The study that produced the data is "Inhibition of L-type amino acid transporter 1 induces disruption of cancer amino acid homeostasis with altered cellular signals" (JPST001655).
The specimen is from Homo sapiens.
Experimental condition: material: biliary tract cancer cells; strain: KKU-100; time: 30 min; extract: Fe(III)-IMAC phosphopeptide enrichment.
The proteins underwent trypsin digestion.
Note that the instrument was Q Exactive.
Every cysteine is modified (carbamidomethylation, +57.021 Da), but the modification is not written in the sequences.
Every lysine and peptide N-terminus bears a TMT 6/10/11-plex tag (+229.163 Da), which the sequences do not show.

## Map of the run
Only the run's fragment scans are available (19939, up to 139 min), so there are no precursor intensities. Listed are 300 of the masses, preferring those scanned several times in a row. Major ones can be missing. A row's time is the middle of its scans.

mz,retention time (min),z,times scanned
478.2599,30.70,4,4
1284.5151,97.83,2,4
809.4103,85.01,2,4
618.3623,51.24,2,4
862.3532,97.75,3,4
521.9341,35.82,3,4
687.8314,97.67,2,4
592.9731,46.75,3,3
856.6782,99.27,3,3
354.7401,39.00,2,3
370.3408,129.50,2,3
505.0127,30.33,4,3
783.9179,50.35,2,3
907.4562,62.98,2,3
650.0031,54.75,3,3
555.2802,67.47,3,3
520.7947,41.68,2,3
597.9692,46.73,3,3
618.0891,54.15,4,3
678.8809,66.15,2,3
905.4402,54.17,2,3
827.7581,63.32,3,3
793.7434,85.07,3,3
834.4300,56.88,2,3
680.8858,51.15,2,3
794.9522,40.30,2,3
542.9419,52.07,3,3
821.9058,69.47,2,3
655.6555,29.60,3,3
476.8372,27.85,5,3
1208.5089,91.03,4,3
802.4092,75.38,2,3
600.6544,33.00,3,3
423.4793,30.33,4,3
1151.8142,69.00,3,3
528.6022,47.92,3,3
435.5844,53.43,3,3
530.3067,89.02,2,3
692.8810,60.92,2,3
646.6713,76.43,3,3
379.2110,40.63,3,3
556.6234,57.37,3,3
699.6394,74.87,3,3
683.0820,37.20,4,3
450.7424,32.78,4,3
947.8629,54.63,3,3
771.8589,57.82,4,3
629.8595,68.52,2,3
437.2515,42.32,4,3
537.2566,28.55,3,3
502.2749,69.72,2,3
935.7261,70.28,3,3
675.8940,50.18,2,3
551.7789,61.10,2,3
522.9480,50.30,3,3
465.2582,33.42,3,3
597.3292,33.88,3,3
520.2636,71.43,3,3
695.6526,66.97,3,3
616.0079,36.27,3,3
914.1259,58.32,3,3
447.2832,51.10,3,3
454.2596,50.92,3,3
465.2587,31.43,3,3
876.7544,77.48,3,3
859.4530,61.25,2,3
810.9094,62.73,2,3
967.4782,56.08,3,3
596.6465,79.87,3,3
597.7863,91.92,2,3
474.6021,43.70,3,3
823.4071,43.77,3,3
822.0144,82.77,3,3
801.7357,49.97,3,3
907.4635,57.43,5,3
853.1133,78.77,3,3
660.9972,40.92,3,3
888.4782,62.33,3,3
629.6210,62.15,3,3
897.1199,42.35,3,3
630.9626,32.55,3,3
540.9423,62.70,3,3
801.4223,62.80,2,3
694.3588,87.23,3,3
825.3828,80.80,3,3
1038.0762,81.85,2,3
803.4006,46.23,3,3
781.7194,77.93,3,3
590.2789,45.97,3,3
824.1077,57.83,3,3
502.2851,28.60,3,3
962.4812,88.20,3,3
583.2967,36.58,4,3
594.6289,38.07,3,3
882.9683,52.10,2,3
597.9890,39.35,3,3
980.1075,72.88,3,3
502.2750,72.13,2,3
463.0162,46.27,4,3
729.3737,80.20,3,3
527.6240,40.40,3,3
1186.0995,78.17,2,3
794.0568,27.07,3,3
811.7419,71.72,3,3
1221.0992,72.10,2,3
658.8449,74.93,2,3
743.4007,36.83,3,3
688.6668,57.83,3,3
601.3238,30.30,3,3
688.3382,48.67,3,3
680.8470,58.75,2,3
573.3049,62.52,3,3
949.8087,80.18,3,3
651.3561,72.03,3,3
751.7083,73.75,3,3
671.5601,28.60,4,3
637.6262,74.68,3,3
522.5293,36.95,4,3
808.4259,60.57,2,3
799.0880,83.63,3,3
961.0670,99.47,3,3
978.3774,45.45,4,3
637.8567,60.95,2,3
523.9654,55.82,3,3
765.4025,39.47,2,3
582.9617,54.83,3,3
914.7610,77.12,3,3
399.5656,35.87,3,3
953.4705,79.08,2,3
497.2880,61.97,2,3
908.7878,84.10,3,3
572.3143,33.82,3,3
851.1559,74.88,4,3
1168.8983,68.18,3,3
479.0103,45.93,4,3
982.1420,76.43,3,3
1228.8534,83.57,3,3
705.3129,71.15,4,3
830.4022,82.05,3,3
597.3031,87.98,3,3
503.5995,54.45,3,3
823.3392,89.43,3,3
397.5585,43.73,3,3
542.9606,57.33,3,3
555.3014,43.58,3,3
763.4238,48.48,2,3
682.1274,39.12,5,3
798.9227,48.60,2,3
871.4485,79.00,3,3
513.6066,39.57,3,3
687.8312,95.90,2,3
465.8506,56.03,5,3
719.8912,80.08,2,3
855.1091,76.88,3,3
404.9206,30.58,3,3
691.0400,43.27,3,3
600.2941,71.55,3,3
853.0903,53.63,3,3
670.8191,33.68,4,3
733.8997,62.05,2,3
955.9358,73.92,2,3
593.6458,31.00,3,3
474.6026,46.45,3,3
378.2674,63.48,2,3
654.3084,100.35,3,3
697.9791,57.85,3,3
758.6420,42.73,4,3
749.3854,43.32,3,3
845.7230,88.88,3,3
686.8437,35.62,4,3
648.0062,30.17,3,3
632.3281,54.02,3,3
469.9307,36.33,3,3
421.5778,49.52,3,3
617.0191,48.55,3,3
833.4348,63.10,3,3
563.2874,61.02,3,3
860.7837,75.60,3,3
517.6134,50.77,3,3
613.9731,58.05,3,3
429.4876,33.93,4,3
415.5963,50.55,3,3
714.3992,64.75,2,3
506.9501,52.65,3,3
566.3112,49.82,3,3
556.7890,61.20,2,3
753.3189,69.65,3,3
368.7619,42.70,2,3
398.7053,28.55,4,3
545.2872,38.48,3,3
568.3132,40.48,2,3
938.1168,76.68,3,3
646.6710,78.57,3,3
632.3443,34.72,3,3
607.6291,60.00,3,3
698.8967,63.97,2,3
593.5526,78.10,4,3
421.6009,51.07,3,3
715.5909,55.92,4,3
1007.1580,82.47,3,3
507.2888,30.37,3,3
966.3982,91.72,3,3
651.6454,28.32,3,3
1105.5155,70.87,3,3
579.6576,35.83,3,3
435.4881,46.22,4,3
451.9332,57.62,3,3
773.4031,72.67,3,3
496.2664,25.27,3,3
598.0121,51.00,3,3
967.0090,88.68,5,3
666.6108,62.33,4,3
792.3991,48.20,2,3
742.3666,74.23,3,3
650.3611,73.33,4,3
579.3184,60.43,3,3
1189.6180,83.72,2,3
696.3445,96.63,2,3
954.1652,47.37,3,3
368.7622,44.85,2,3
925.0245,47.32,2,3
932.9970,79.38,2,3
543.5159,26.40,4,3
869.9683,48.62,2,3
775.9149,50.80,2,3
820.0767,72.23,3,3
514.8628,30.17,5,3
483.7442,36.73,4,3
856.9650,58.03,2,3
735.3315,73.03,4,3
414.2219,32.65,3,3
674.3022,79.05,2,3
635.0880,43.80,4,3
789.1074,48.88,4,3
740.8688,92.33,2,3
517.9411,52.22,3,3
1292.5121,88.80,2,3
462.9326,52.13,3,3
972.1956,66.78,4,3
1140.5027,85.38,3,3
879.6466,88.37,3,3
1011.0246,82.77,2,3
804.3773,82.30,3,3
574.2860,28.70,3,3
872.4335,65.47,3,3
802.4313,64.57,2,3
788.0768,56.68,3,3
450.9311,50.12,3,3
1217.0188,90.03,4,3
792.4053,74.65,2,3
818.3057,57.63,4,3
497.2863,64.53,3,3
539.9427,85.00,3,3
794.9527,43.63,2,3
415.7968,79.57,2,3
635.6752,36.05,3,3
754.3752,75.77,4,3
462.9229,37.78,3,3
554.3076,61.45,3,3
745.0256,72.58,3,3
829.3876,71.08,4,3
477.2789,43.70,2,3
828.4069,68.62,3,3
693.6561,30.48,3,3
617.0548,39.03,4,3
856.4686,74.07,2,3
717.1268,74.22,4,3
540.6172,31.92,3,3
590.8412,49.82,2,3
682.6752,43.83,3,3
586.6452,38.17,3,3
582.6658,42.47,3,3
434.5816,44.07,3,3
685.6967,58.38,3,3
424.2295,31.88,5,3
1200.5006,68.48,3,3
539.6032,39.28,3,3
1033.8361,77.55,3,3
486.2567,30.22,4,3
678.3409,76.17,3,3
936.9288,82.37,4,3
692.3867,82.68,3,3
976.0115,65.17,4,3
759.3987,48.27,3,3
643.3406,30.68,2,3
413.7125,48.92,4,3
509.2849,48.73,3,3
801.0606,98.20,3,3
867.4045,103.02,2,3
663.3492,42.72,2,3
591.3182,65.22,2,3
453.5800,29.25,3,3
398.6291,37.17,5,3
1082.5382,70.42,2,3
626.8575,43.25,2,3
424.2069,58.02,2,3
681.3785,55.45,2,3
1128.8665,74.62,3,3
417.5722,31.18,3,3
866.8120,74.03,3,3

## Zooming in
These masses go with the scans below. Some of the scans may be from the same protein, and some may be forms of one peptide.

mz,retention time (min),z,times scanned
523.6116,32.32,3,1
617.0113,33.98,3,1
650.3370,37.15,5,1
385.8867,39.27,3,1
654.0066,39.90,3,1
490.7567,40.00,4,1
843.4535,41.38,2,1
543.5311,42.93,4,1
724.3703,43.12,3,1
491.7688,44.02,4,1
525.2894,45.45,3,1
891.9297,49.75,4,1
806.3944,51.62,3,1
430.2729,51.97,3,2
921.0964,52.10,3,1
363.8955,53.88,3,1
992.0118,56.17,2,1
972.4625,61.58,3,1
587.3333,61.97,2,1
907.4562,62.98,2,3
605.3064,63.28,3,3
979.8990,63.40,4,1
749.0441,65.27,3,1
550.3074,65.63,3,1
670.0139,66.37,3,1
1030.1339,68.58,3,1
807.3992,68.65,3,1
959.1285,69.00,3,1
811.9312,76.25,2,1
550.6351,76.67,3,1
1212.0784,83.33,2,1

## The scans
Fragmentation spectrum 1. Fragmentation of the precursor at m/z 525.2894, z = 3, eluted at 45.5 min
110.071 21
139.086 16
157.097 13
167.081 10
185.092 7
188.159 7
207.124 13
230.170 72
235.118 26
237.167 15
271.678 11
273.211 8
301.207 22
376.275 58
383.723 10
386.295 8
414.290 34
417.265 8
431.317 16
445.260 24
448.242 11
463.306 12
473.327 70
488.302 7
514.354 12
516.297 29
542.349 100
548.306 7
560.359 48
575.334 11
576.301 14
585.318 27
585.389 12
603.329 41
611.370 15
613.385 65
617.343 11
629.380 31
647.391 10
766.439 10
Fragment assignments: 376.28 [y1+ +K], 463.31 [y2+ +S], 560.36 [y3+ +P], 301.21 [b1+ +A], 414.29 [b2+ +L], 542.35 [b3+ +Q], 613.39 [b4+ +A], 271.68 [y3-H2O++], 629.38 [y4-H3PO4+], 766.44 [y5-H3PO4+], 383.72 [y5-H3PO4++], 273.21 [a1+], 386.30 [a2+], 514.35 [a3+], 585.39 [a4+], 157.10 [internal PS-CO], 167.08 [internal PS-H2O], 185.09 [internal PS], 207.12 [internal PH-CO], 235.12 [internal PH], 110.07 [Imm-H], 230.17 [intact tag]
ID: ALQAPHS(+79.97)PSK 99%
From: Pre-B-cell leukemia transcription factor-interacting protein 1 (PBXIP1, Q96AQ6)

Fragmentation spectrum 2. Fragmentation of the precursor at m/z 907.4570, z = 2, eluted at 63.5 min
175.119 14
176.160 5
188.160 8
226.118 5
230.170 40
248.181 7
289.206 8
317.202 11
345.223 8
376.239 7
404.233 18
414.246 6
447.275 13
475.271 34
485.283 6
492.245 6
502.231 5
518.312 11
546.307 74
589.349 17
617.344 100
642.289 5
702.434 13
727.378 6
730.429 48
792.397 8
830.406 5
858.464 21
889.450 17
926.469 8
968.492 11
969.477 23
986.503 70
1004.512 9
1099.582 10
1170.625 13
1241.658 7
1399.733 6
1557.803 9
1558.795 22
Fragment assignments: 175.12 [y1+ +R], 345.22 [y3+ +LG], 317.20 [b1+ +S], 404.23 [b2+ +S], 475.27 [b3+ +A], 546.31 [b4+ +A], 617.34 [b5+ +A], 730.43 [b6+ +L], 414.25 [y4-H3PO4+], 485.28 [y5-H3PO4+], 792.40 [y8-H3PO4+], 889.45 [y9-H3PO4+], 986.50 [y10-H3PO4+], 1099.58 [y11-H3PO4+], 1170.63 [y12-H3PO4+], 1241.66 [y13-H3PO4+], 1399.73 [y15-H3PO4+], 289.21 [a1+], 376.24 [a2+], 447.28 [a3+], 518.31 [a4+], 589.35 [a5+], 702.43 [a6+], 858.46 [precursor-H3PO4++], 502.23 [internal PPGSY], 230.17 [intact tag]
ID: SSAAALPPGSYAS(+79.97)LGR 90%; else SSAAALPPGS(+79.97)YASLGR 10%
The site of the modification is ambiguous.
From: CLIP-associating protein 1 (CLASP1, Q7Z460)

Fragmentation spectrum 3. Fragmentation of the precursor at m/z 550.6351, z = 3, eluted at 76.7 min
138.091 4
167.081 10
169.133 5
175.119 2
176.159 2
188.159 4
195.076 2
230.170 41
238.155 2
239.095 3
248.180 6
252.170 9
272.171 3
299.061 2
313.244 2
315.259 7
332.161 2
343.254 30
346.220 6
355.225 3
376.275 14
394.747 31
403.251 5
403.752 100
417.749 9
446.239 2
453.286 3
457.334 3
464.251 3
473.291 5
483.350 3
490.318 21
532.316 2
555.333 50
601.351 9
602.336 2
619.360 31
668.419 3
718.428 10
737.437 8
Fragment assignments: 376.28 [y1+ +K], 490.32 [y2+ +N], 619.36 [y3+ +E], 718.43 [y4+ +V], 343.25 [b1+ +L], 555.33 [b3+ +PD], 668.42 [b4+ +L], 473.29 [y2-NH3+], 601.35 [y3-H2O+], 602.34 [y3-NH3+], 737.44 [b5-H3PO4+], 315.26 [a1+], 230.17 [intact tag]
ID: LPDLS(+79.97)PVENK 99%
From: Protein PRRC2C (PRRC2C, Q9Y520)

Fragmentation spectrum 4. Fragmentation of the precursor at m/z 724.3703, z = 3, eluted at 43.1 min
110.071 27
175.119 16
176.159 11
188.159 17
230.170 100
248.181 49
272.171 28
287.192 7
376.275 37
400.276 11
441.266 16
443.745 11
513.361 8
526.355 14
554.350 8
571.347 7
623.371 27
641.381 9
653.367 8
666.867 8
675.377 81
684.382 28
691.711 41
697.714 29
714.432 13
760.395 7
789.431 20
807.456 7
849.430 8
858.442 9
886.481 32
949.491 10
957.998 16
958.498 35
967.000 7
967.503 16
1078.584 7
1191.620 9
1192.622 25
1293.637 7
Fragment assignments: 376.28 [y1+ +K], 789.43 [y6+], 886.48 [y7+ +P], 443.75 [y7++], 441.27 [b2+ +PN], 554.35 [b3+ +I], 641.38 [b4+ +S], 760.40 [y13-H3PO4++], 623.37 [b4-H2O+], 807.46 [b6-H3PO4+], 849.43 [b15-H3PO4++], 526.36 [a3+], 691.71 [precursor-H3PO4+++], 110.07 [Imm-H], 230.17 [intact tag]
ID: PNISPS(+79.97)HSRPPGGSDK 55%; else PNISPSHS(+79.97)RPPGGSDK 15%; else PNIS(+79.97)PSHSRPPGGSDK 15%
The site of the modification is ambiguous.
From: Mediator of RNA polymerase II transcription subunit 1 (MED1, Q15648)

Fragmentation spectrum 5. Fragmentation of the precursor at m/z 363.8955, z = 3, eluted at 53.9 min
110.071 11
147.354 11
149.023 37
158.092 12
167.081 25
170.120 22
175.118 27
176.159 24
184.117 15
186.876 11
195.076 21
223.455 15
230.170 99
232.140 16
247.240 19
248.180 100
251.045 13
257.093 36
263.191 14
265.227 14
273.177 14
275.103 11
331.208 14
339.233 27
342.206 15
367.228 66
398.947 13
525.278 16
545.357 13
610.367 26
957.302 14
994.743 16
Fragment assignments: 175.12 [y1+ +R], 610.37 [y5+], 367.23 [b1+ +H], 184.12 [b1++], 158.09 [y1-NH3+], 339.23 [a1+], 110.07 [Imm-H], 230.17 [intact tag]
ID: HLPPQLR 35%
From: Condensin complex subunit 1 (NCAPD2, Q15021), if the peptide is right

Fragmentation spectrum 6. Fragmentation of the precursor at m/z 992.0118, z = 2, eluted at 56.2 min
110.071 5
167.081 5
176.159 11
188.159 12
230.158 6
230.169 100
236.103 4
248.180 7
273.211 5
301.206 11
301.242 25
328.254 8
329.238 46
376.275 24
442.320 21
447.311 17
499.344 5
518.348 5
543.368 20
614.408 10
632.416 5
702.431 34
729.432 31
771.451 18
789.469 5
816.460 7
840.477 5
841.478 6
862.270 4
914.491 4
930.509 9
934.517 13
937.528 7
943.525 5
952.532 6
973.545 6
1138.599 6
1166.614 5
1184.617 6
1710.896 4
Fragment assignments: 376.28 [y1+ +K], 447.31 [y2+ +A], 518.35 [y3+ +A], 702.43 [y5+ +PS], 789.47 [y6+ +S], 973.55 [y8+ +PS], 329.24 [b1+ +V], 442.32 [b2+ +L], 543.37 [b3+ +T], 614.41 [b4+ +A], 729.43 [b5+ +N(+0.98)], 771.45 [y6-H2O+], 301.24 [a1+], 230.17 [intact tag]
ID: VLTAN(+0.98)S(+79.97)NPSSPSAAK 90%
From: MRG/MORF4L-binding protein (MRGBP, Q9NV56)

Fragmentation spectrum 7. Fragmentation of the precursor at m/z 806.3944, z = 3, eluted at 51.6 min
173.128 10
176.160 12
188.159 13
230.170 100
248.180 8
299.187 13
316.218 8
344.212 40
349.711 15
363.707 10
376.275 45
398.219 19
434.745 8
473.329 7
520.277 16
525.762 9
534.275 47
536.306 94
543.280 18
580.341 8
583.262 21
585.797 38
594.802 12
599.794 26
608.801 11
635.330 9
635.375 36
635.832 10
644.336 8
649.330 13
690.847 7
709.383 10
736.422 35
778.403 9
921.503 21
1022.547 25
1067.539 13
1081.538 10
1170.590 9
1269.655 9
Fragment assignments: 376.28 [y1+ +K], 536.31 [y2+ +C], 635.38 [y3+ +V], 736.42 [y4+ +T], 921.50 [y6+ +GQ], 1022.55 [y7+ +T], 344.21 [b1+ +N], 299.19 [b3++ +PR], 363.71 [b4++ +E], 583.26 [b8++], 580.34 [b3-NH3+], 709.38 [b4-NH3+], 398.22 [b5-H3PO4++], 1067.54 [b8-H3PO4+], 534.28 [b8-H3PO4++], 599.79 [b9-H3PO4++], 649.33 [b10-H3PO4++], 316.22 [a1+], 230.17 [intact tag]
ID: NPRES(+79.97)TGNMVTGQTVCK 95%
From: Condensin complex subunit 1 (NCAPD2, Q15021)

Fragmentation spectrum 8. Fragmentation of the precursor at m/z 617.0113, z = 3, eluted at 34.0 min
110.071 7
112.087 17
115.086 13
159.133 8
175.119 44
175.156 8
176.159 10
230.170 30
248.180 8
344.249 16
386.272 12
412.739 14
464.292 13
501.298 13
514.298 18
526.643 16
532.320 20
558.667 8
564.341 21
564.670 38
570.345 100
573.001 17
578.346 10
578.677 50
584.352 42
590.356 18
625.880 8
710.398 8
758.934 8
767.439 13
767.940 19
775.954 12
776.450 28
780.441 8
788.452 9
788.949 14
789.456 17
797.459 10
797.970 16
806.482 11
Fragment assignments: 175.12 [y1+ +R], 514.30 [y4+ +PLE], 412.74 [y7++ +PGR], 386.27 [b1+ +R], 501.30 [b2+ +D], 710.40 [y6-NH3+], 625.88 [y9-H3PO4++], 464.29 [b4-H3PO4++], 584.35 [precursor-H3PO4+++], 112.09 [Imm-R-NH3], 230.17 [intact tag]
ID: RDKS(+79.97)PGRPLER 99%
From: Citron Rho-interacting kinase (CIT, O14578)

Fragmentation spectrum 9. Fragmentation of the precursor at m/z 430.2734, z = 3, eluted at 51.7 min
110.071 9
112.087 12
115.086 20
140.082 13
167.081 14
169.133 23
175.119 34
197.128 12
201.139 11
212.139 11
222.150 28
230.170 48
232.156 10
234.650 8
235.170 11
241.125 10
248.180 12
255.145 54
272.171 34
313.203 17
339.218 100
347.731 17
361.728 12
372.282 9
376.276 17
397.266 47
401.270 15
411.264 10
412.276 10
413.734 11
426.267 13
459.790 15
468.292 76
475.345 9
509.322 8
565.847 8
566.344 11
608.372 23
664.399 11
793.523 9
Fragment assignments: 175.12 [y1+ +R], 272.17 [y2+ +P], 468.29 [y4+ +PV], 234.65 [y4++], 222.15 [b2++ +GR], 313.20 [b4++ +LS(-18.01)], 361.73 [b5++ +P], 411.26 [b6++ +V], 459.79 [b7++ +P], 509.32 [b8++ +V], 255.15 [y2-NH3+], 426.27 [b2-NH3+], 608.37 [b4-NH3+], 167.08 [internal S(-18.01)P], 169.13 [internal PV-CO], 197.13 [internal PV], 112.09 [Imm-R-NH3], 230.17 [intact tag]
ID: GRLS(-18.01)PVPVPR 90%
From: Isoform 1 of RNA-binding protein Raly (RALY, Q9UKM9-2) (or a close relative)

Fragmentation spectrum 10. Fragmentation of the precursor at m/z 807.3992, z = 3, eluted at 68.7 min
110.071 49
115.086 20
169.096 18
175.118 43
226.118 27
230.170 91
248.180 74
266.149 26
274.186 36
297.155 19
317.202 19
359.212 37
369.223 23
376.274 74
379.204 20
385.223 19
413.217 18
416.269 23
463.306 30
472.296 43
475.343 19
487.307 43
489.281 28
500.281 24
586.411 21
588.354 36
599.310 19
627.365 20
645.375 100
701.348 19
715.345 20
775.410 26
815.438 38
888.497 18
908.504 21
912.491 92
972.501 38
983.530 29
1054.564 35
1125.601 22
Fragment assignments: 175.12 [y1+ +R], 274.19 [y2+ +V], 500.28 [y4+ +PE], 815.44 [y7+ +PAF], 912.49 [y8+ +P], 983.53 [y9+ +A], 1054.56 [y10+ +A], 1125.60 [y11+ +A], 317.20 [b1+ +S], 416.27 [b2+ +V], 487.31 [b3+ +A], 588.35 [b4+ +T], 645.38 [b5+ +G], 385.22 [y3-H2O+], 627.37 [b5-H2O+], 972.50 [b8-H3PO4+], 169.10 [internal AP], 226.12 [internal PQ], 266.15 [internal APP], 297.16 [internal PQA], 413.22 [internal PPAF], 230.17 [intact tag]
ID: SVATGPM(+15.99)T(+79.97)PQAAAPPAFPEVR 99%
From: G protein-regulated inducer of neurite outgrowth 1 (GPRIN1, Q7Z2K8)

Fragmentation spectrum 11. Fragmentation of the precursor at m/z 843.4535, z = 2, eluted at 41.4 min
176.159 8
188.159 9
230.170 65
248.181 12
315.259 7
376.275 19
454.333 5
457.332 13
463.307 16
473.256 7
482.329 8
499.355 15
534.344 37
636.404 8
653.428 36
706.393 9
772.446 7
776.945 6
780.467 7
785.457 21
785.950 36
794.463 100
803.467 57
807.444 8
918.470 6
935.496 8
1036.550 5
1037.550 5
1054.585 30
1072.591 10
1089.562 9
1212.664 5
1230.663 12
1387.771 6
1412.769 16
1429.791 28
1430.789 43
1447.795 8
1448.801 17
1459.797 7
Fragment assignments: 376.28 [y1+ +K], 463.31 [y2+ +S], 534.34 [y3+ +A], 706.39 [y5+ +GD], 807.44 [y6+ +T], 935.50 [y7+ +Q], 499.36 [b2+ +IR], 918.47 [y7-NH3+], 482.33 [b2-NH3+], 653.43 [b4-H3PO4+], 1054.59 [b8-H3PO4+], 1212.66 [b10-H3PO4+], 315.26 [a1+], 794.46 [precursor-H3PO4++], 230.17 [intact tag]
ID: IRAT(+79.97)QTGDASK 99%
From: Filamin-B (FLNB, O75369)

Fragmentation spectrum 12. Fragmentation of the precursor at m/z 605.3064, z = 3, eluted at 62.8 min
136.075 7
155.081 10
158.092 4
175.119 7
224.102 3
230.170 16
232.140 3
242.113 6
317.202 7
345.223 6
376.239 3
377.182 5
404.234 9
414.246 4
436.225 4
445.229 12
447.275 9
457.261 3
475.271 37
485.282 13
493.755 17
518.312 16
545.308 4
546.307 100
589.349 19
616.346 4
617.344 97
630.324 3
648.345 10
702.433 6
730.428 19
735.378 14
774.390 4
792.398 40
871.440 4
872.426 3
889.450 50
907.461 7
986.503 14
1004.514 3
Same neutral mass as scan 2, in a different charge state. Shared peaks include scan 2's b1+, b2+, b3+, b4+, b5+, b6+, y1+ and y3+.
Fragment assignments: 175.12 [y1+ +R], 232.14 [y2+ +G], 345.22 [y3+ +L], 317.20 [b1+ +S], 404.23 [b2+ +S], 475.27 [b3+ +A], 546.31 [b4+ +A], 617.34 [b5+ +A], 730.43 [b6+ +L], 158.09 [y1-NH3+], 414.25 [y4-H3PO4+], 485.28 [y5-H3PO4+], 648.35 [y6-H3PO4+], 735.38 [y7-H3PO4+], 792.40 [y8-H3PO4+], 889.45 [y9-H3PO4+], 445.23 [y9-H3PO4++], 986.50 [y10-H3PO4+], 493.76 [y10-H3PO4++], 457.26 [b3-H2O+], 376.24 [a2+], 447.28 [a3+], 518.31 [a4+], 589.35 [a5+], 702.43 [a6+], 155.08 [internal PG], 224.10 [internal PGS-H2O], 242.11 [internal PGS], 136.08 [Imm-Y], 230.17 [intact tag]
ID: SSAAALPPGSYAS(+79.97)LGR 98%
From: CLIP-associating protein 1 (CLASP1, Q7Z460)

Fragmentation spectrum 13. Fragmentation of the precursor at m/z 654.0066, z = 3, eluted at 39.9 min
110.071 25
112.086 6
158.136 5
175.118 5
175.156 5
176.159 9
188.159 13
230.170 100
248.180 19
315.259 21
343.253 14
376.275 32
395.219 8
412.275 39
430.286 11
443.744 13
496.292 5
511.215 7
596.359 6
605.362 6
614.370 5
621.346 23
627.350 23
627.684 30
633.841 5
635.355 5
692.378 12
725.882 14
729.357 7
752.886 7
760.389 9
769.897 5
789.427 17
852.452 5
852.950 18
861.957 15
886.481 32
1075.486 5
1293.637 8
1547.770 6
Fragment assignments: 376.28 [y1+ +K], 635.36 [y4+ +GSD], 692.38 [y5+ +G], 789.43 [y6+ +P], 395.22 [y6++], 886.48 [y7+ +P], 443.74 [y7++], 633.84 [y10++ +HSR], 725.88 [y12++ +PS], 343.25 [b1+ +I], 760.39 [y13-H3PO4++], 412.28 [b2-H3PO4+], 596.36 [b4-H3PO4+], 315.26 [a1+], 621.35 [precursor-H3PO4+++], 511.22 [internal PPGGSD], 110.07 [Imm-H], 112.09 [Imm-R-NH3], 230.17 [intact tag]
ID: IS(+79.97)PSHSRPPGGSDK 85%; else ISPS(+79.97)HSRPPGGSDK 5%
The site of the modification is ambiguous.
From: Mediator of RNA polymerase II transcription subunit 1 (MED1, Q15648)

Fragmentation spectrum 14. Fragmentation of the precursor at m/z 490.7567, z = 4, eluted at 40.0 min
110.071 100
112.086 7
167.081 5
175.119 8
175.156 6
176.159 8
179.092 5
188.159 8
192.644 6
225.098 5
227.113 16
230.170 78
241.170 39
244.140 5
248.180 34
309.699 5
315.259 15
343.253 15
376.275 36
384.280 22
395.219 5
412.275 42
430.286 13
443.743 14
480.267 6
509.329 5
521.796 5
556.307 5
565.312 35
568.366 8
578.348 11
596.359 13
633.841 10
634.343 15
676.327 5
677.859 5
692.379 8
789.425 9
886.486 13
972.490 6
The same neutral mass as scan 13, at another charge and at about the same time. Shared peaks include that scan's b1+, y1+, y5+, y6+, y6++, y7+, y7++ and y10++.
Fragment assignments: 376.28 [y1+ +K], 692.38 [y5+], 789.43 [y6+ +P], 395.22 [y6++], 886.49 [y7+ +P], 443.74 [y7++], 521.80 [y8++ +R], 565.31 [y9++ +S], 633.84 [y10++ +H], 343.25 [b1+ +I], 556.31 [y9-H2O++], 412.28 [b2-H3PO4+], 509.33 [b3-H3PO4+], 596.36 [b4-H3PO4+], 676.33 [b4-H2O+], 315.26 [a1+], 225.10 [internal SH], 244.14 [internal SR], 110.07 [Imm-H], 112.09 [Imm-R-NH3], 230.17 [intact tag]
ID: IS(+79.97)PSHSRPPGGSDK 90%; else ISPS(+79.97)HSRPPGGSDK 5%
The site of the modification is ambiguous.
From: Mediator of RNA polymerase II transcription subunit 1 (MED1, Q15648)

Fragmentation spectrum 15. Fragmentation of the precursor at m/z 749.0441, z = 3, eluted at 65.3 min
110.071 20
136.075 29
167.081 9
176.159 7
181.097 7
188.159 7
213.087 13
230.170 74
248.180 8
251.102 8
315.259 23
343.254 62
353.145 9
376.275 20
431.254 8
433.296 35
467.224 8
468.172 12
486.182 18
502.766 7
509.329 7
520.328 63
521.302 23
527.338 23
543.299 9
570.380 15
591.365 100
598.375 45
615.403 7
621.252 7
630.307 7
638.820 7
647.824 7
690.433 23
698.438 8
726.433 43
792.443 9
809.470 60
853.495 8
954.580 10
Fragment assignments: 376.28 [y1+ +K], 433.30 [y2+ +G], 520.33 [y3+ +S], 591.37 [y4+ +A], 690.43 [y5+ +V], 853.50 [y6+ +Y], 343.25 [b1+ +L], 527.34 [b3+ +PS], 598.38 [b4+ +A], 726.43 [b5+ +Q], 509.33 [b3-H2O+], 809.47 [b6-H3PO4+], 315.26 [a1+], 570.38 [a4+], 698.44 [a5+], 213.09 [internal PN(+0.98)], 486.18 [internal PN(+0.98)GTD], 136.08 [Imm-Y], 230.17 [intact tag]
ID: LPSAQT(+79.97)PN(+0.98)GTDYVASGK 85%
From: Protein PRRC2C (PRRC2C, Q9Y520)

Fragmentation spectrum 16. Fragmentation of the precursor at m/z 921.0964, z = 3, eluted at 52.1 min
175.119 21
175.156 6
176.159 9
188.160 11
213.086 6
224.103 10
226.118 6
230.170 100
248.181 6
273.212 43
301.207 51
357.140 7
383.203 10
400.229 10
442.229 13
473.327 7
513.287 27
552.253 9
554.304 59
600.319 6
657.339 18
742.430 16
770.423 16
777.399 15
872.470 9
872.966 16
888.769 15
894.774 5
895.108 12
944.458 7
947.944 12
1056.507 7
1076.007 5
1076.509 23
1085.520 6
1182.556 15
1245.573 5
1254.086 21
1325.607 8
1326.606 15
Fragment assignments: 175.12 [y1+ +R], 400.23 [y4+ +PGA], 554.30 [y6+ +PG], 301.21 [b1+ +A], 513.29 [b3+ +PD], 600.32 [b4+ +S], 657.34 [b5+ +G], 770.42 [b6+ +L], 383.20 [y4-NH3+], 777.40 [y9-H3PO4+], 1325.61 [y14-H3PO4+], 1076.01 [y24-H3PO4++], 273.21 [a1+], 742.43 [a6+], 213.09 [internal PD], 226.12 [internal PGA], 357.14 [internal PDSG], 230.17 [intact tag]
ID: APDSGLPSGGGGRPGCAYPGS(+79.97)PGPGAR 90%
From: F-box only protein 46 (FBXO46, Q6PJ61)

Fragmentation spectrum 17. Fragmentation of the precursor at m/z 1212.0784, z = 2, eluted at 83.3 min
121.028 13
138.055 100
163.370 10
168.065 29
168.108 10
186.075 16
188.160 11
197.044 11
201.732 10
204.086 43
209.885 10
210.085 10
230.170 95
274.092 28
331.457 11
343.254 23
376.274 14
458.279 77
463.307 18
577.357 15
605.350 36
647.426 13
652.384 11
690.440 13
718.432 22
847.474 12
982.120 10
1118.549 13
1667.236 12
Fragment assignments: 376.27 [y1+ +K], 463.31 [y2+ +S], 647.43 [y4+ +AL], 343.25 [b1+ +L], 458.28 [b2+ +D], 605.35 [b3+ +F], 718.43 [b4+ +I], 847.47 [b5+ +E], 1118.55 [b8-H3PO4+], 577.36 [a3+], 690.44 [a4+], 230.17 [intact tag]
ID: LDFIESDS(+79.97)PCSSEALSK 55%; else LDFIES(+79.97)DSPCSSEALSK 25%; else LDFIESDSPCSS(+79.97)EALSK 5%; else LDFIESDSPCS(+79.97)SEALSK 5%
The site of the modification is ambiguous.
From: Eukaryotic translation initiation factor 4 gamma 3 (EIF4G3, O43432)

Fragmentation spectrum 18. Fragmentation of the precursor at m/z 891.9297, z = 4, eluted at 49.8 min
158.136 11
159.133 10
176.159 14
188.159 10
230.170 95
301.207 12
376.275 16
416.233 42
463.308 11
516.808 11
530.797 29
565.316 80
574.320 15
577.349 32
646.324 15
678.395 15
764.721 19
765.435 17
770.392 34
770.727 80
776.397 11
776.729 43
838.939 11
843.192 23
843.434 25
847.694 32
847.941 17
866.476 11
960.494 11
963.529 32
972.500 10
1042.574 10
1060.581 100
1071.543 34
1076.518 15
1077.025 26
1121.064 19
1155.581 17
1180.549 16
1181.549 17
Fragment assignments: 376.28 [y1+ +K], 463.31 [y2+ +S], 577.35 [y4+ +GG], 678.40 [y5+ +T], 765.44 [y6+ +S], 866.48 [y7+ +T], 963.53 [y8+ +P], 1060.58 [y9+ +P], 301.21 [b1+ +A], 416.23 [b2+ +D], 646.32 [b4+ +TE], 565.32 [b7-H3PO4++], 230.17 [intact tag]
ID: ADTEGKS(+79.97)PSHSSSNRPFT(+79.97)PPTSTGGSK 20%; else ADTEGKS(+79.97)PSHS(+79.97)SSNRPFTPPTSTGGSK 15%; else ADTEGKS(+79.97)PSHSSS(+79.97)NRPFTPPTSTGGSK 10%; else ADTEGKS(+79.97)PSHSS(+79.97)SNRPFTPPTSTGGSK 10%
The site of the modification is ambiguous.
From: Mediator of RNA polymerase II transcription subunit 1 (MED1, Q15648), if the peptide is right

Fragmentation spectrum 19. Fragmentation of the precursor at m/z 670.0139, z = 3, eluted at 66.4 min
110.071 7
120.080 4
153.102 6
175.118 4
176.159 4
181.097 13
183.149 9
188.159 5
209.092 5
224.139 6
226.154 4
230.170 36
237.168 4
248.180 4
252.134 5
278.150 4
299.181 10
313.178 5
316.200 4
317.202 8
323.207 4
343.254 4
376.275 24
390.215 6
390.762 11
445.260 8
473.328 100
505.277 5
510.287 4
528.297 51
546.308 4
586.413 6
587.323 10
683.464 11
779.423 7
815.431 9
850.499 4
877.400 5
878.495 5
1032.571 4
Fragment assignments: 376.28 [y1+ +K], 473.33 [y2+ +P], 237.17 [y2++], 586.41 [y3+ +I], 683.46 [y4+ +P], 390.76 [y5++ +P], 1032.57 [y7+ +AT(+79.97)], 317.20 [b1+ +S], 445.26 [b2+ +Q], 877.40 [b6+], 528.30 [b3-H3PO4+], 779.42 [b6-H3PO4+], 878.50 [b7-H3PO4+], 252.13 [internal PPG], 230.17 [intact tag]
ID: SQT(+79.97)PPGVAT(+79.97)PPIPK 99%
From: Mediator of RNA polymerase II transcription subunit 1 (MED1, Q15648)

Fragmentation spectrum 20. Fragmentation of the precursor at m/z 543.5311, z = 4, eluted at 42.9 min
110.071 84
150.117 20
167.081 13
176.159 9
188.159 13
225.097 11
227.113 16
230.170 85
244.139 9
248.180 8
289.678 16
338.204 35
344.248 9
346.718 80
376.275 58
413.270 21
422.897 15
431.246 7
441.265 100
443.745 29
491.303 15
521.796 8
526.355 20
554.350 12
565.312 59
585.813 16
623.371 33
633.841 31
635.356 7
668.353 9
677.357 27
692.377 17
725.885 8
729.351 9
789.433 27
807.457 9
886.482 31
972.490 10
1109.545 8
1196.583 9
Compared with scan 13, the neutral mass is about 211.10 Da heavier. Shared peaks include that scan's y1+, y4+, y5+, y6+, y7+, y7++, y10++ and y12++. Shifted by that mass: scan 13's b1+ to 554.35 (b3+ here).
Fragment assignments: 376.28 [y1+ +K], 491.30 [y2+ +D], 635.36 [y4+ +GS], 692.38 [y5+ +G], 789.43 [y6+ +P], 886.48 [y7+ +P], 443.75 [y7++], 521.80 [y8++ +R], 565.31 [y9++ +S], 633.84 [y10++ +H], 422.90 [y10+++], 677.36 [y11++ +S], 725.89 [y12++ +P], 441.27 [b2+ +PN], 554.35 [b3+ +I], 668.35 [y11-H2O++], 623.37 [b4-H3PO4+], 807.46 [b6-H3PO4+], 413.27 [a2+], 526.36 [a3+], 225.10 [internal SH], 244.14 [internal SR], 110.07 [Imm-H], 230.17 [intact tag]
ID: PNIS(+79.97)PSHSRPPGGSDK 98%
From: Mediator of RNA polymerase II transcription subunit 1 (MED1, Q15648)

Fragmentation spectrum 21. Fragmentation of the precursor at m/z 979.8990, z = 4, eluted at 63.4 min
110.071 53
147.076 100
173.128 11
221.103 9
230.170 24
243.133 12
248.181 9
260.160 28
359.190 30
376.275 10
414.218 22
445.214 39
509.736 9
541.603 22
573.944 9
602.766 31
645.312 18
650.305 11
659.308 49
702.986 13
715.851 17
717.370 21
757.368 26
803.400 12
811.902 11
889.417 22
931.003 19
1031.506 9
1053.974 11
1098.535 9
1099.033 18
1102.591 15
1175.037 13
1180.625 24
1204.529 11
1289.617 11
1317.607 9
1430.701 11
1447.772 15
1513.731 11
Fragment assignments: 147.08 [y1+ +Q], 260.16 [y2+ +L], 717.37 [b4+], 359.19 [b4++], 889.42 [b6+ +GD], 445.21 [b6++], 509.74 [b7++ +E], 1204.53 [b9+ +EG], 602.77 [b9++], 1317.61 [b10+ +L], 659.31 [b10++], 1430.70 [b11+ +L], 715.85 [b11++], 243.13 [y2-NH3+], 757.37 [b5-NH3+], 650.31 [b10-H2O++], 1513.73 [b12-H3PO4+], 1289.62 [a10+], 110.07 [Imm-H], 230.17 [intact tag]
ID: TRDDGDEEGLLT(+79.97)HS(+79.97)EEELEHSQDTDADDGALQ 30%; else TRDDGDEEGLLT(+79.97)HSEEELEHS(+79.97)QDTDADDGALQ 30%; else TRDDGDEEGLLT(+79.97)HSEEELEHSQDT(+79.97)DADDGALQ 20%
The site of the modification is ambiguous.
From: Isoform 1 of RNA-binding protein Raly (RALY, Q9UKM9-2) (or a close relative), if the peptide is right

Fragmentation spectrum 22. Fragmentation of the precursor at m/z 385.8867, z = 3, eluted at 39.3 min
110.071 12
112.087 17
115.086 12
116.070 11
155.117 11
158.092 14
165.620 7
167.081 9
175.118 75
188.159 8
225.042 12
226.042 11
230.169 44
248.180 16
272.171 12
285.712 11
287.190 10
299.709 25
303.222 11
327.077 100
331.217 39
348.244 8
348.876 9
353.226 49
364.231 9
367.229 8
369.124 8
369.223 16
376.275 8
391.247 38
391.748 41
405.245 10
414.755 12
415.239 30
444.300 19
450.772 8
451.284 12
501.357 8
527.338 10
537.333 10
Fragment assignments: none made
ID: no reliable match

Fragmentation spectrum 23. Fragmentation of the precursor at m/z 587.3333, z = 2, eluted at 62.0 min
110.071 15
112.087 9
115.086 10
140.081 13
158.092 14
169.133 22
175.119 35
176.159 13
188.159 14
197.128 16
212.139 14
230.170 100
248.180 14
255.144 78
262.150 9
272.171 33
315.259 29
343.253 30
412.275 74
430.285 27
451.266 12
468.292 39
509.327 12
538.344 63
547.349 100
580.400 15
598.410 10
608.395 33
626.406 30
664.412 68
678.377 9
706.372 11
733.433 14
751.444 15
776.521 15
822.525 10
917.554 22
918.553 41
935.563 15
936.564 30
Against scan 9, the neutral mass is about 115.15 Da lighter. Shared peaks include scan 9's y1+, y2+ and y4+.
Fragment assignments: 175.12 [y1+ +R], 272.17 [y2+ +P], 468.29 [y4+ +PV], 664.41 [y6+ +PV], 343.25 [b1+ +L], 706.37 [b4+ +S(+79.97)PV], 158.09 [y1-NH3+], 255.14 [y2-NH3+], 451.27 [y4-NH3+], 733.43 [y7-H3PO4+], 412.28 [b2-H3PO4+], 509.33 [b3-H3PO4+], 608.40 [b4-H3PO4+], 315.26 [a1+], 678.38 [a4+], 538.34 [precursor-H3PO4++], 169.13 [internal PV-CO], 197.13 [internal PV], 112.09 [Imm-R-NH3], 230.17 [intact tag]
ID: LS(+79.97)PVPVPR 99%
From: Isoform 1 of RNA-binding protein Raly (RALY, Q9UKM9-2) (or a close relative)

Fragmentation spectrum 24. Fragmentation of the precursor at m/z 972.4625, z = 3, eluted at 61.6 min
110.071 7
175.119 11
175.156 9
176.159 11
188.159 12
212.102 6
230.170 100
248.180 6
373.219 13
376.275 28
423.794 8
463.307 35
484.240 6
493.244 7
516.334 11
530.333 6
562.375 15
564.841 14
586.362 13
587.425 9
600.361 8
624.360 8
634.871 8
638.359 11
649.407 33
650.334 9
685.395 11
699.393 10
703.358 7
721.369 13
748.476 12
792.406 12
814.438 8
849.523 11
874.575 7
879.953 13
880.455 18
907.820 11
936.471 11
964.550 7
Fragment assignments: none made
ID: unknown

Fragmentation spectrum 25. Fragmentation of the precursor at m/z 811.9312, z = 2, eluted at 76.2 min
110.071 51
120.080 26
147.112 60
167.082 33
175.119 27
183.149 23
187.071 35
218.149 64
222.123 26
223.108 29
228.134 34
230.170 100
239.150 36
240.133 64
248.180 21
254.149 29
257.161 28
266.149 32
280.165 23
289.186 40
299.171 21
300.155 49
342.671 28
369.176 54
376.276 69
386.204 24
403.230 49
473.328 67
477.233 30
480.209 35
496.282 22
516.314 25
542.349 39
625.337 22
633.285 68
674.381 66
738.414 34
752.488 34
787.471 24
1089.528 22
Fragment assignments: none made
ID: no peptide assigned

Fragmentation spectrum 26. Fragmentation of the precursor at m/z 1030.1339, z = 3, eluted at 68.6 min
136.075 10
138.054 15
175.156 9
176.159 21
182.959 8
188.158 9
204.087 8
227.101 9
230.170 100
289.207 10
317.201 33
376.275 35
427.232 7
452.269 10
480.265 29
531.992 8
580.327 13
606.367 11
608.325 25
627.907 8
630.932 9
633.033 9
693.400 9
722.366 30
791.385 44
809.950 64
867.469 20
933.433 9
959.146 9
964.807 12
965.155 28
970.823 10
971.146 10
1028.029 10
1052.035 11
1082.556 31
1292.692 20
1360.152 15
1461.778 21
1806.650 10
Fragment assignments: 376.28 [y1+ +K], 606.37 [y3+ +TE], 693.40 [y4+ +S], 1082.56 [y7+ +PEY], 1292.69 [y9+ +PL], 809.95 [y12++ +GIR], 867.47 [y13++ +D], 317.20 [b1+ +S], 480.27 [b2+ +Y], 608.33 [b3+ +Q], 722.37 [b4+ +N], 791.39 [b5-H3PO4+], 289.21 [a1+], 452.27 [a2+], 580.33 [a3+], 227.10 [internal PE], 136.08 [Imm-Y], 230.17 [intact tag]
ID: SYQNS(+79.97)PSS(+79.97)DDGIRPLPEYSTEK 50%; else SYQNS(+79.97)PS(+79.97)SDDGIRPLPEYSTEK 45%
The site of the modification is ambiguous.
From: Mediator of RNA polymerase II transcription subunit 1 (MED1, Q15648)

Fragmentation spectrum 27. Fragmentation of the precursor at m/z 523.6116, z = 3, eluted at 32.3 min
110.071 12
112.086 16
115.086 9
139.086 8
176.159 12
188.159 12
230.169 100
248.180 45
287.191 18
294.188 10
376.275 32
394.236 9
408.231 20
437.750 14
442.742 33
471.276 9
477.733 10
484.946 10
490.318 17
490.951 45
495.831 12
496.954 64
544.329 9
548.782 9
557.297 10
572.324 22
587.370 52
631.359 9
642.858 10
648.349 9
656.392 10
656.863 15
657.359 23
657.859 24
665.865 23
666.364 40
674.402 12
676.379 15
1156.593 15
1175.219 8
Fragment assignments: 376.28 [y1+ +K], 490.32 [y2+ +N], 587.37 [y3+ +P], 294.19 [y3++], 287.19 [b1+ +G], 471.28 [b3+ +PS], 572.32 [b4+ +T], 408.23 [b6++ +SR], 656.39 [y4-H3PO4+], 442.74 [b7-H3PO4++], 544.33 [a4+], 490.95 [precursor-H3PO4+++], 112.09 [Imm-R-NH3], 230.17 [intact tag]
ID: GPSTSRS(+79.97)PNK 90%; else GPSTS(+79.97)RSPNK 10%
The site of the modification is ambiguous.
From: a variant or close relative of Citron Rho-interacting kinase (CIT, O14578)

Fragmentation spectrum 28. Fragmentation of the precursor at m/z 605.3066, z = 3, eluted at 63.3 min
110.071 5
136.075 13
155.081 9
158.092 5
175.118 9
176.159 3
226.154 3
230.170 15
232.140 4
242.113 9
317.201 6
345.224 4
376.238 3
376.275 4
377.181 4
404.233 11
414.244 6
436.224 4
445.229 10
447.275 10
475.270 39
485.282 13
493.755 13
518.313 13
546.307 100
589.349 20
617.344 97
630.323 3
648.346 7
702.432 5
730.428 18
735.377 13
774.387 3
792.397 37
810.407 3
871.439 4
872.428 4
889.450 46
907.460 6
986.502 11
The same precursor as scan 12. Shared peaks include scan 12's b2+, b3+, b4+, b5+, b6+, y1+, y2+ and y3+.
Fragment assignments: 175.12 [y1+ +R], 232.14 [y2+ +G], 345.22 [y3+ +L], 317.20 [b1+ +S], 404.23 [b2+ +S], 475.27 [b3+ +A], 546.31 [b4+ +A], 617.34 [b5+ +A], 730.43 [b6+ +L], 158.09 [y1-NH3+], 414.24 [y4-H3PO4+], 485.28 [y5-H3PO4+], 648.35 [y6-H3PO4+], 735.38 [y7-H3PO4+], 792.40 [y8-H3PO4+], 889.45 [y9-H3PO4+], 445.23 [y9-H3PO4++], 986.50 [y10-H3PO4+], 493.76 [y10-H3PO4++], 376.24 [a2+], 447.28 [a3+], 518.31 [a4+], 589.35 [a5+], 702.43 [a6+], 907.46 [precursor++], 155.08 [internal PG], 242.11 [internal PGS], 136.08 [Imm-Y], 230.17 [intact tag]
ID: SSAAALPPGSYAS(+79.97)LGR 70%
From: CLIP-associating protein 1 (CLASP1, Q7Z460), if the peptide is right

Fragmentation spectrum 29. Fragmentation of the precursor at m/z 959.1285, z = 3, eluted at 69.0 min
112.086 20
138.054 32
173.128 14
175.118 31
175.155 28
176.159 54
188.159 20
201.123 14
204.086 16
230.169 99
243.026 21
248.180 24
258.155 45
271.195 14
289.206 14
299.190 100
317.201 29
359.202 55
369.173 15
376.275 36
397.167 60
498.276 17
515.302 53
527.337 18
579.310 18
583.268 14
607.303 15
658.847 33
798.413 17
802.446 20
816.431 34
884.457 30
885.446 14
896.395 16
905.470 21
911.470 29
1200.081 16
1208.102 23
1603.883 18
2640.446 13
Fragment assignments: 175.12 [y1+ +R], 359.20 [y3+ +PS], 515.30 [y4+ +R], 258.16 [y4++], 658.85 [y12++], 397.17 [b1+ +S(+79.97)], 607.30 [b3+ +PI], 896.40 [b6+ +SSD], 498.28 [y4-NH3+], 884.46 [y8-NH3+], 798.41 [b6-H3PO4+], 369.17 [a1+], 579.31 [a3+], 112.09 [Imm-R-NH3], 230.17 [intact tag]
ID: S(+79.97)PISSDQSLSM(+15.99)TSNTILSADRPSR 75%; else SPIS(+79.97)SDQSLSM(+15.99)TSNTILSADRPSR 5%; else SPISS(+79.97)DQSLSM(+15.99)TSNTILSADRPSR 5%
The site of the modification is ambiguous.
From: Mediator of RNA polymerase II transcription subunit 1 (MED1, Q15648)

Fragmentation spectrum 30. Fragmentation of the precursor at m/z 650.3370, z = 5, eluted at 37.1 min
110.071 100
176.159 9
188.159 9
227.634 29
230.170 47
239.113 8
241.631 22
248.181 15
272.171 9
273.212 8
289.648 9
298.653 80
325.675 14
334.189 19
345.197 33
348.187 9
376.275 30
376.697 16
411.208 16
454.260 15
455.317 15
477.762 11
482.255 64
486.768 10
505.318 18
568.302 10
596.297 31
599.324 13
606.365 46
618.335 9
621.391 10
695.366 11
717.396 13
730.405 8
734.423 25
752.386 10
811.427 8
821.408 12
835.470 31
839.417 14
Fragment assignments: 376.28 [y1+ +K], 505.32 [y2+ +E], 606.37 [y3+ +T], 734.42 [y4+ +Q], 835.47 [y5+ +T], 486.77 [y6++ +H], 599.32 [y8++ +PQ], 345.20 [b1+ +D], 482.26 [b2+ +H], 241.63 [b2++], 596.30 [b3+ +N], 298.65 [b3++], 695.37 [b4+ +V], 348.19 [b4++], 752.39 [b5+ +G], 376.70 [b5++], 839.42 [b6+ +S], 717.40 [y4-NH3+], 477.76 [y6-H2O++], 289.65 [b3-H2O++], 821.41 [b6-H2O+], 411.21 [b6-H2O++], 730.41 [b10-H3PO4++], 454.26 [a2+], 568.30 [a3+], 811.43 [a6+], 239.11 [internal TH], 455.32 [internal PK], 110.07 [Imm-H], 230.17 [intact tag]
ID: DHNVGSPPKS(+79.97)PTHASPQHTQTEK 50%; else DHNVGS(+79.97)PPKSPTHASPQHTQTEK 35%; else DHNVGSPPKSPTHAS(+79.97)PQHTQTEK 10%
The site of the modification is ambiguous.
From: Bridge-like lipid transfer protein family member 3B (BLTP3B, A0JNW5)

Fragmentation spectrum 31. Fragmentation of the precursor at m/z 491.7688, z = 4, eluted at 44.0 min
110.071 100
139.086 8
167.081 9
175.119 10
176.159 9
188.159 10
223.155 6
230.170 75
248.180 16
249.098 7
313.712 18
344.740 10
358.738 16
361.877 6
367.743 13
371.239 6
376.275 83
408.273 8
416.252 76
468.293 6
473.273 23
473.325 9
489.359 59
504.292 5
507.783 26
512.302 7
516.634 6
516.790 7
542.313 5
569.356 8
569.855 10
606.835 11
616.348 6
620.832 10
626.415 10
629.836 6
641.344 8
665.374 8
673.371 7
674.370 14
Fragment assignments: none made
ID: no peptide assigned

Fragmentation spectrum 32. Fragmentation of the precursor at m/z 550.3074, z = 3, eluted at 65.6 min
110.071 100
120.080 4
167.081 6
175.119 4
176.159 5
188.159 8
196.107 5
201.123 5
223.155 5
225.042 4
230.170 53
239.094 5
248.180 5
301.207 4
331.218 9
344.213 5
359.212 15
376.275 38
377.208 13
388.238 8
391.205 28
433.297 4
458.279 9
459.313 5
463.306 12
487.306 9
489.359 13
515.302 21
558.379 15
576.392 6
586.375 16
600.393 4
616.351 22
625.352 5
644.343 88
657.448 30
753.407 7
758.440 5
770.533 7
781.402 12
Fragment assignments: 376.28 [y1+ +K], 489.36 [y2+ +I], 359.21 [b1+ +E], 458.28 [b2+ +V], 515.30 [b3+ +G], 644.34 [b4+ +E], 781.40 [b5+ +H], 391.21 [b5++], 558.38 [y3-H3PO4+], 657.45 [y4-H3PO4+], 770.53 [y5-H3PO4+], 331.22 [a1+], 487.31 [a3+], 616.35 [a4+], 753.41 [a5+], 110.07 [Imm-H], 230.17 [intact tag]
ID: EVGEHLVS(+79.97)IK 99%
From: Filamin-B (FLNB, O75369)

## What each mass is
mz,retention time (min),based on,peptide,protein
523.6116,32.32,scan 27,GPSTSRS(+79.97)PNK (site uncertain),a variant or close relative of CIT
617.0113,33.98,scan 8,RDKS(+79.97)PGRPLER,CIT
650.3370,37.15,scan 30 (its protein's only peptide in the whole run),DHNVGSPPKS(+79.97)PTHASPQHTQTEK (site uncertain),BLTP3B (rests on one peptide)
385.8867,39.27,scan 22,no label,-
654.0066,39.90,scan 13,IS(+79.97)PSHSRPPGGSDK (site uncertain),MED1
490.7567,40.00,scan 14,IS(+79.97)PSHSRPPGGSDK (site uncertain),MED1
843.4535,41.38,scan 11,IRAT(+79.97)QTGDASK,FLNB
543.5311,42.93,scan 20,PNIS(+79.97)PSHSRPPGGSDK,MED1
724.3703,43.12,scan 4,PNISPS(+79.97)HSRPPGGSDK (site uncertain),MED1
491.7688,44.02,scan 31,no label,-
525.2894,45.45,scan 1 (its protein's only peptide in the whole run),ALQAPHS(+79.97)PSK,PBXIP1 (rests on one peptide)
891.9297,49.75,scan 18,ADTEGKS(+79.97)PSHSSSNRPFT(+79.97)PPTSTGGSK (only a guess),"MED1, if the peptide is right"
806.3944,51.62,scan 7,NPRES(+79.97)TGNMVTGQTVCK,NCAPD2
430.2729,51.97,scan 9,GRLS(-18.01)PVPVPR,RALY (or a close relative)
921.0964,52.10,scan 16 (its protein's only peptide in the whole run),APDSGLPSGGGGRPGCAYPGS(+79.97)PGPGAR,FBXO46 (rests on one peptide)
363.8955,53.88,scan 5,HLPPQLR (only a guess),"NCAPD2, if the peptide is right"
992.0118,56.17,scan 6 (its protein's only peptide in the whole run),VLTAN(+0.98)S(+79.97)NPSSPSAAK,MRGBP (rests on one peptide)
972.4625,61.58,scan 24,no label,-
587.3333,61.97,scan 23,LS(+79.97)PVPVPR,RALY (or a close relative)
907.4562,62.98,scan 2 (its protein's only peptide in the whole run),SSAAALPPGSYAS(+79.97)LGR (site uncertain),CLASP1 (rests on one peptide)
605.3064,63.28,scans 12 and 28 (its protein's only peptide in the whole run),SSAAALPPGSYAS(+79.97)LGR,CLASP1 (rests on one peptide)
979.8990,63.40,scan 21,TRDDGDEEGLLT(+79.97)HS(+79.97)EEELEHSQDTDADDGALQ (only a guess),"RALY (or a close relative), if the peptide is right"
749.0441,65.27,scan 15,LPSAQT(+79.97)PN(+0.98)GTDYVASGK,PRRC2C
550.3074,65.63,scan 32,EVGEHLVS(+79.97)IK,FLNB
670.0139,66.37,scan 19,SQT(+79.97)PPGVAT(+79.97)PPIPK,MED1
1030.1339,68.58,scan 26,SYQNS(+79.97)PSS(+79.97)DDGIRPLPEYSTEK (site uncertain),MED1
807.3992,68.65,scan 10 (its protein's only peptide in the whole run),SVATGPM(+15.99)T(+79.97)PQAAAPPAFPEVR,GPRIN1 (rests on one peptide)
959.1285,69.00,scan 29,S(+79.97)PISSDQSLSM(+15.99)TSNTILSADRPSR (site uncertain),MED1
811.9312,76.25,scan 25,no label,-
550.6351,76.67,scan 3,LPDLS(+79.97)PVENK,PRRC2C
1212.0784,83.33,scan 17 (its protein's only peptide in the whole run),LDFIESDS(+79.97)PCSSEALSK (site uncertain),EIF4G3 (rests on one peptide)

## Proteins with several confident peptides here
- Scans 3 and 15: 2 peptides of Protein PRRC2C (PRRC2C, Q9Y520). These scans cover residues 1960-1976 and 2101-2110 of its 2896 residues.
- Scans 4, 13, 14, 19, 20, 26 and 29: 5 peptides of Mediator of RNA polymerase II transcription subunit 1 (MED1, Q15648). These scans cover residues 1049-1062, 1189-1204, 1475-1496 and 1536-1559 of its 1581 residues. Scan 18 may belong here too.
- Scans 8 and 27: 2 peptides of Citron Rho-interacting kinase (CIT, O14578) or of its close relatives.
- Scans 9 and 23: 2 peptides of Isoform 1 of RNA-binding protein Raly (RALY, Q9UKM9-2). These scans cover residues 116-125 of its 290 residues. Each could also come from a close relative. Scan 21 may belong here too.
- Scans 11 and 32: 2 peptides of Filamin-B (FLNB, O75369). These scans cover residues 1606-1616 and 1970-1979 of its 2602 residues.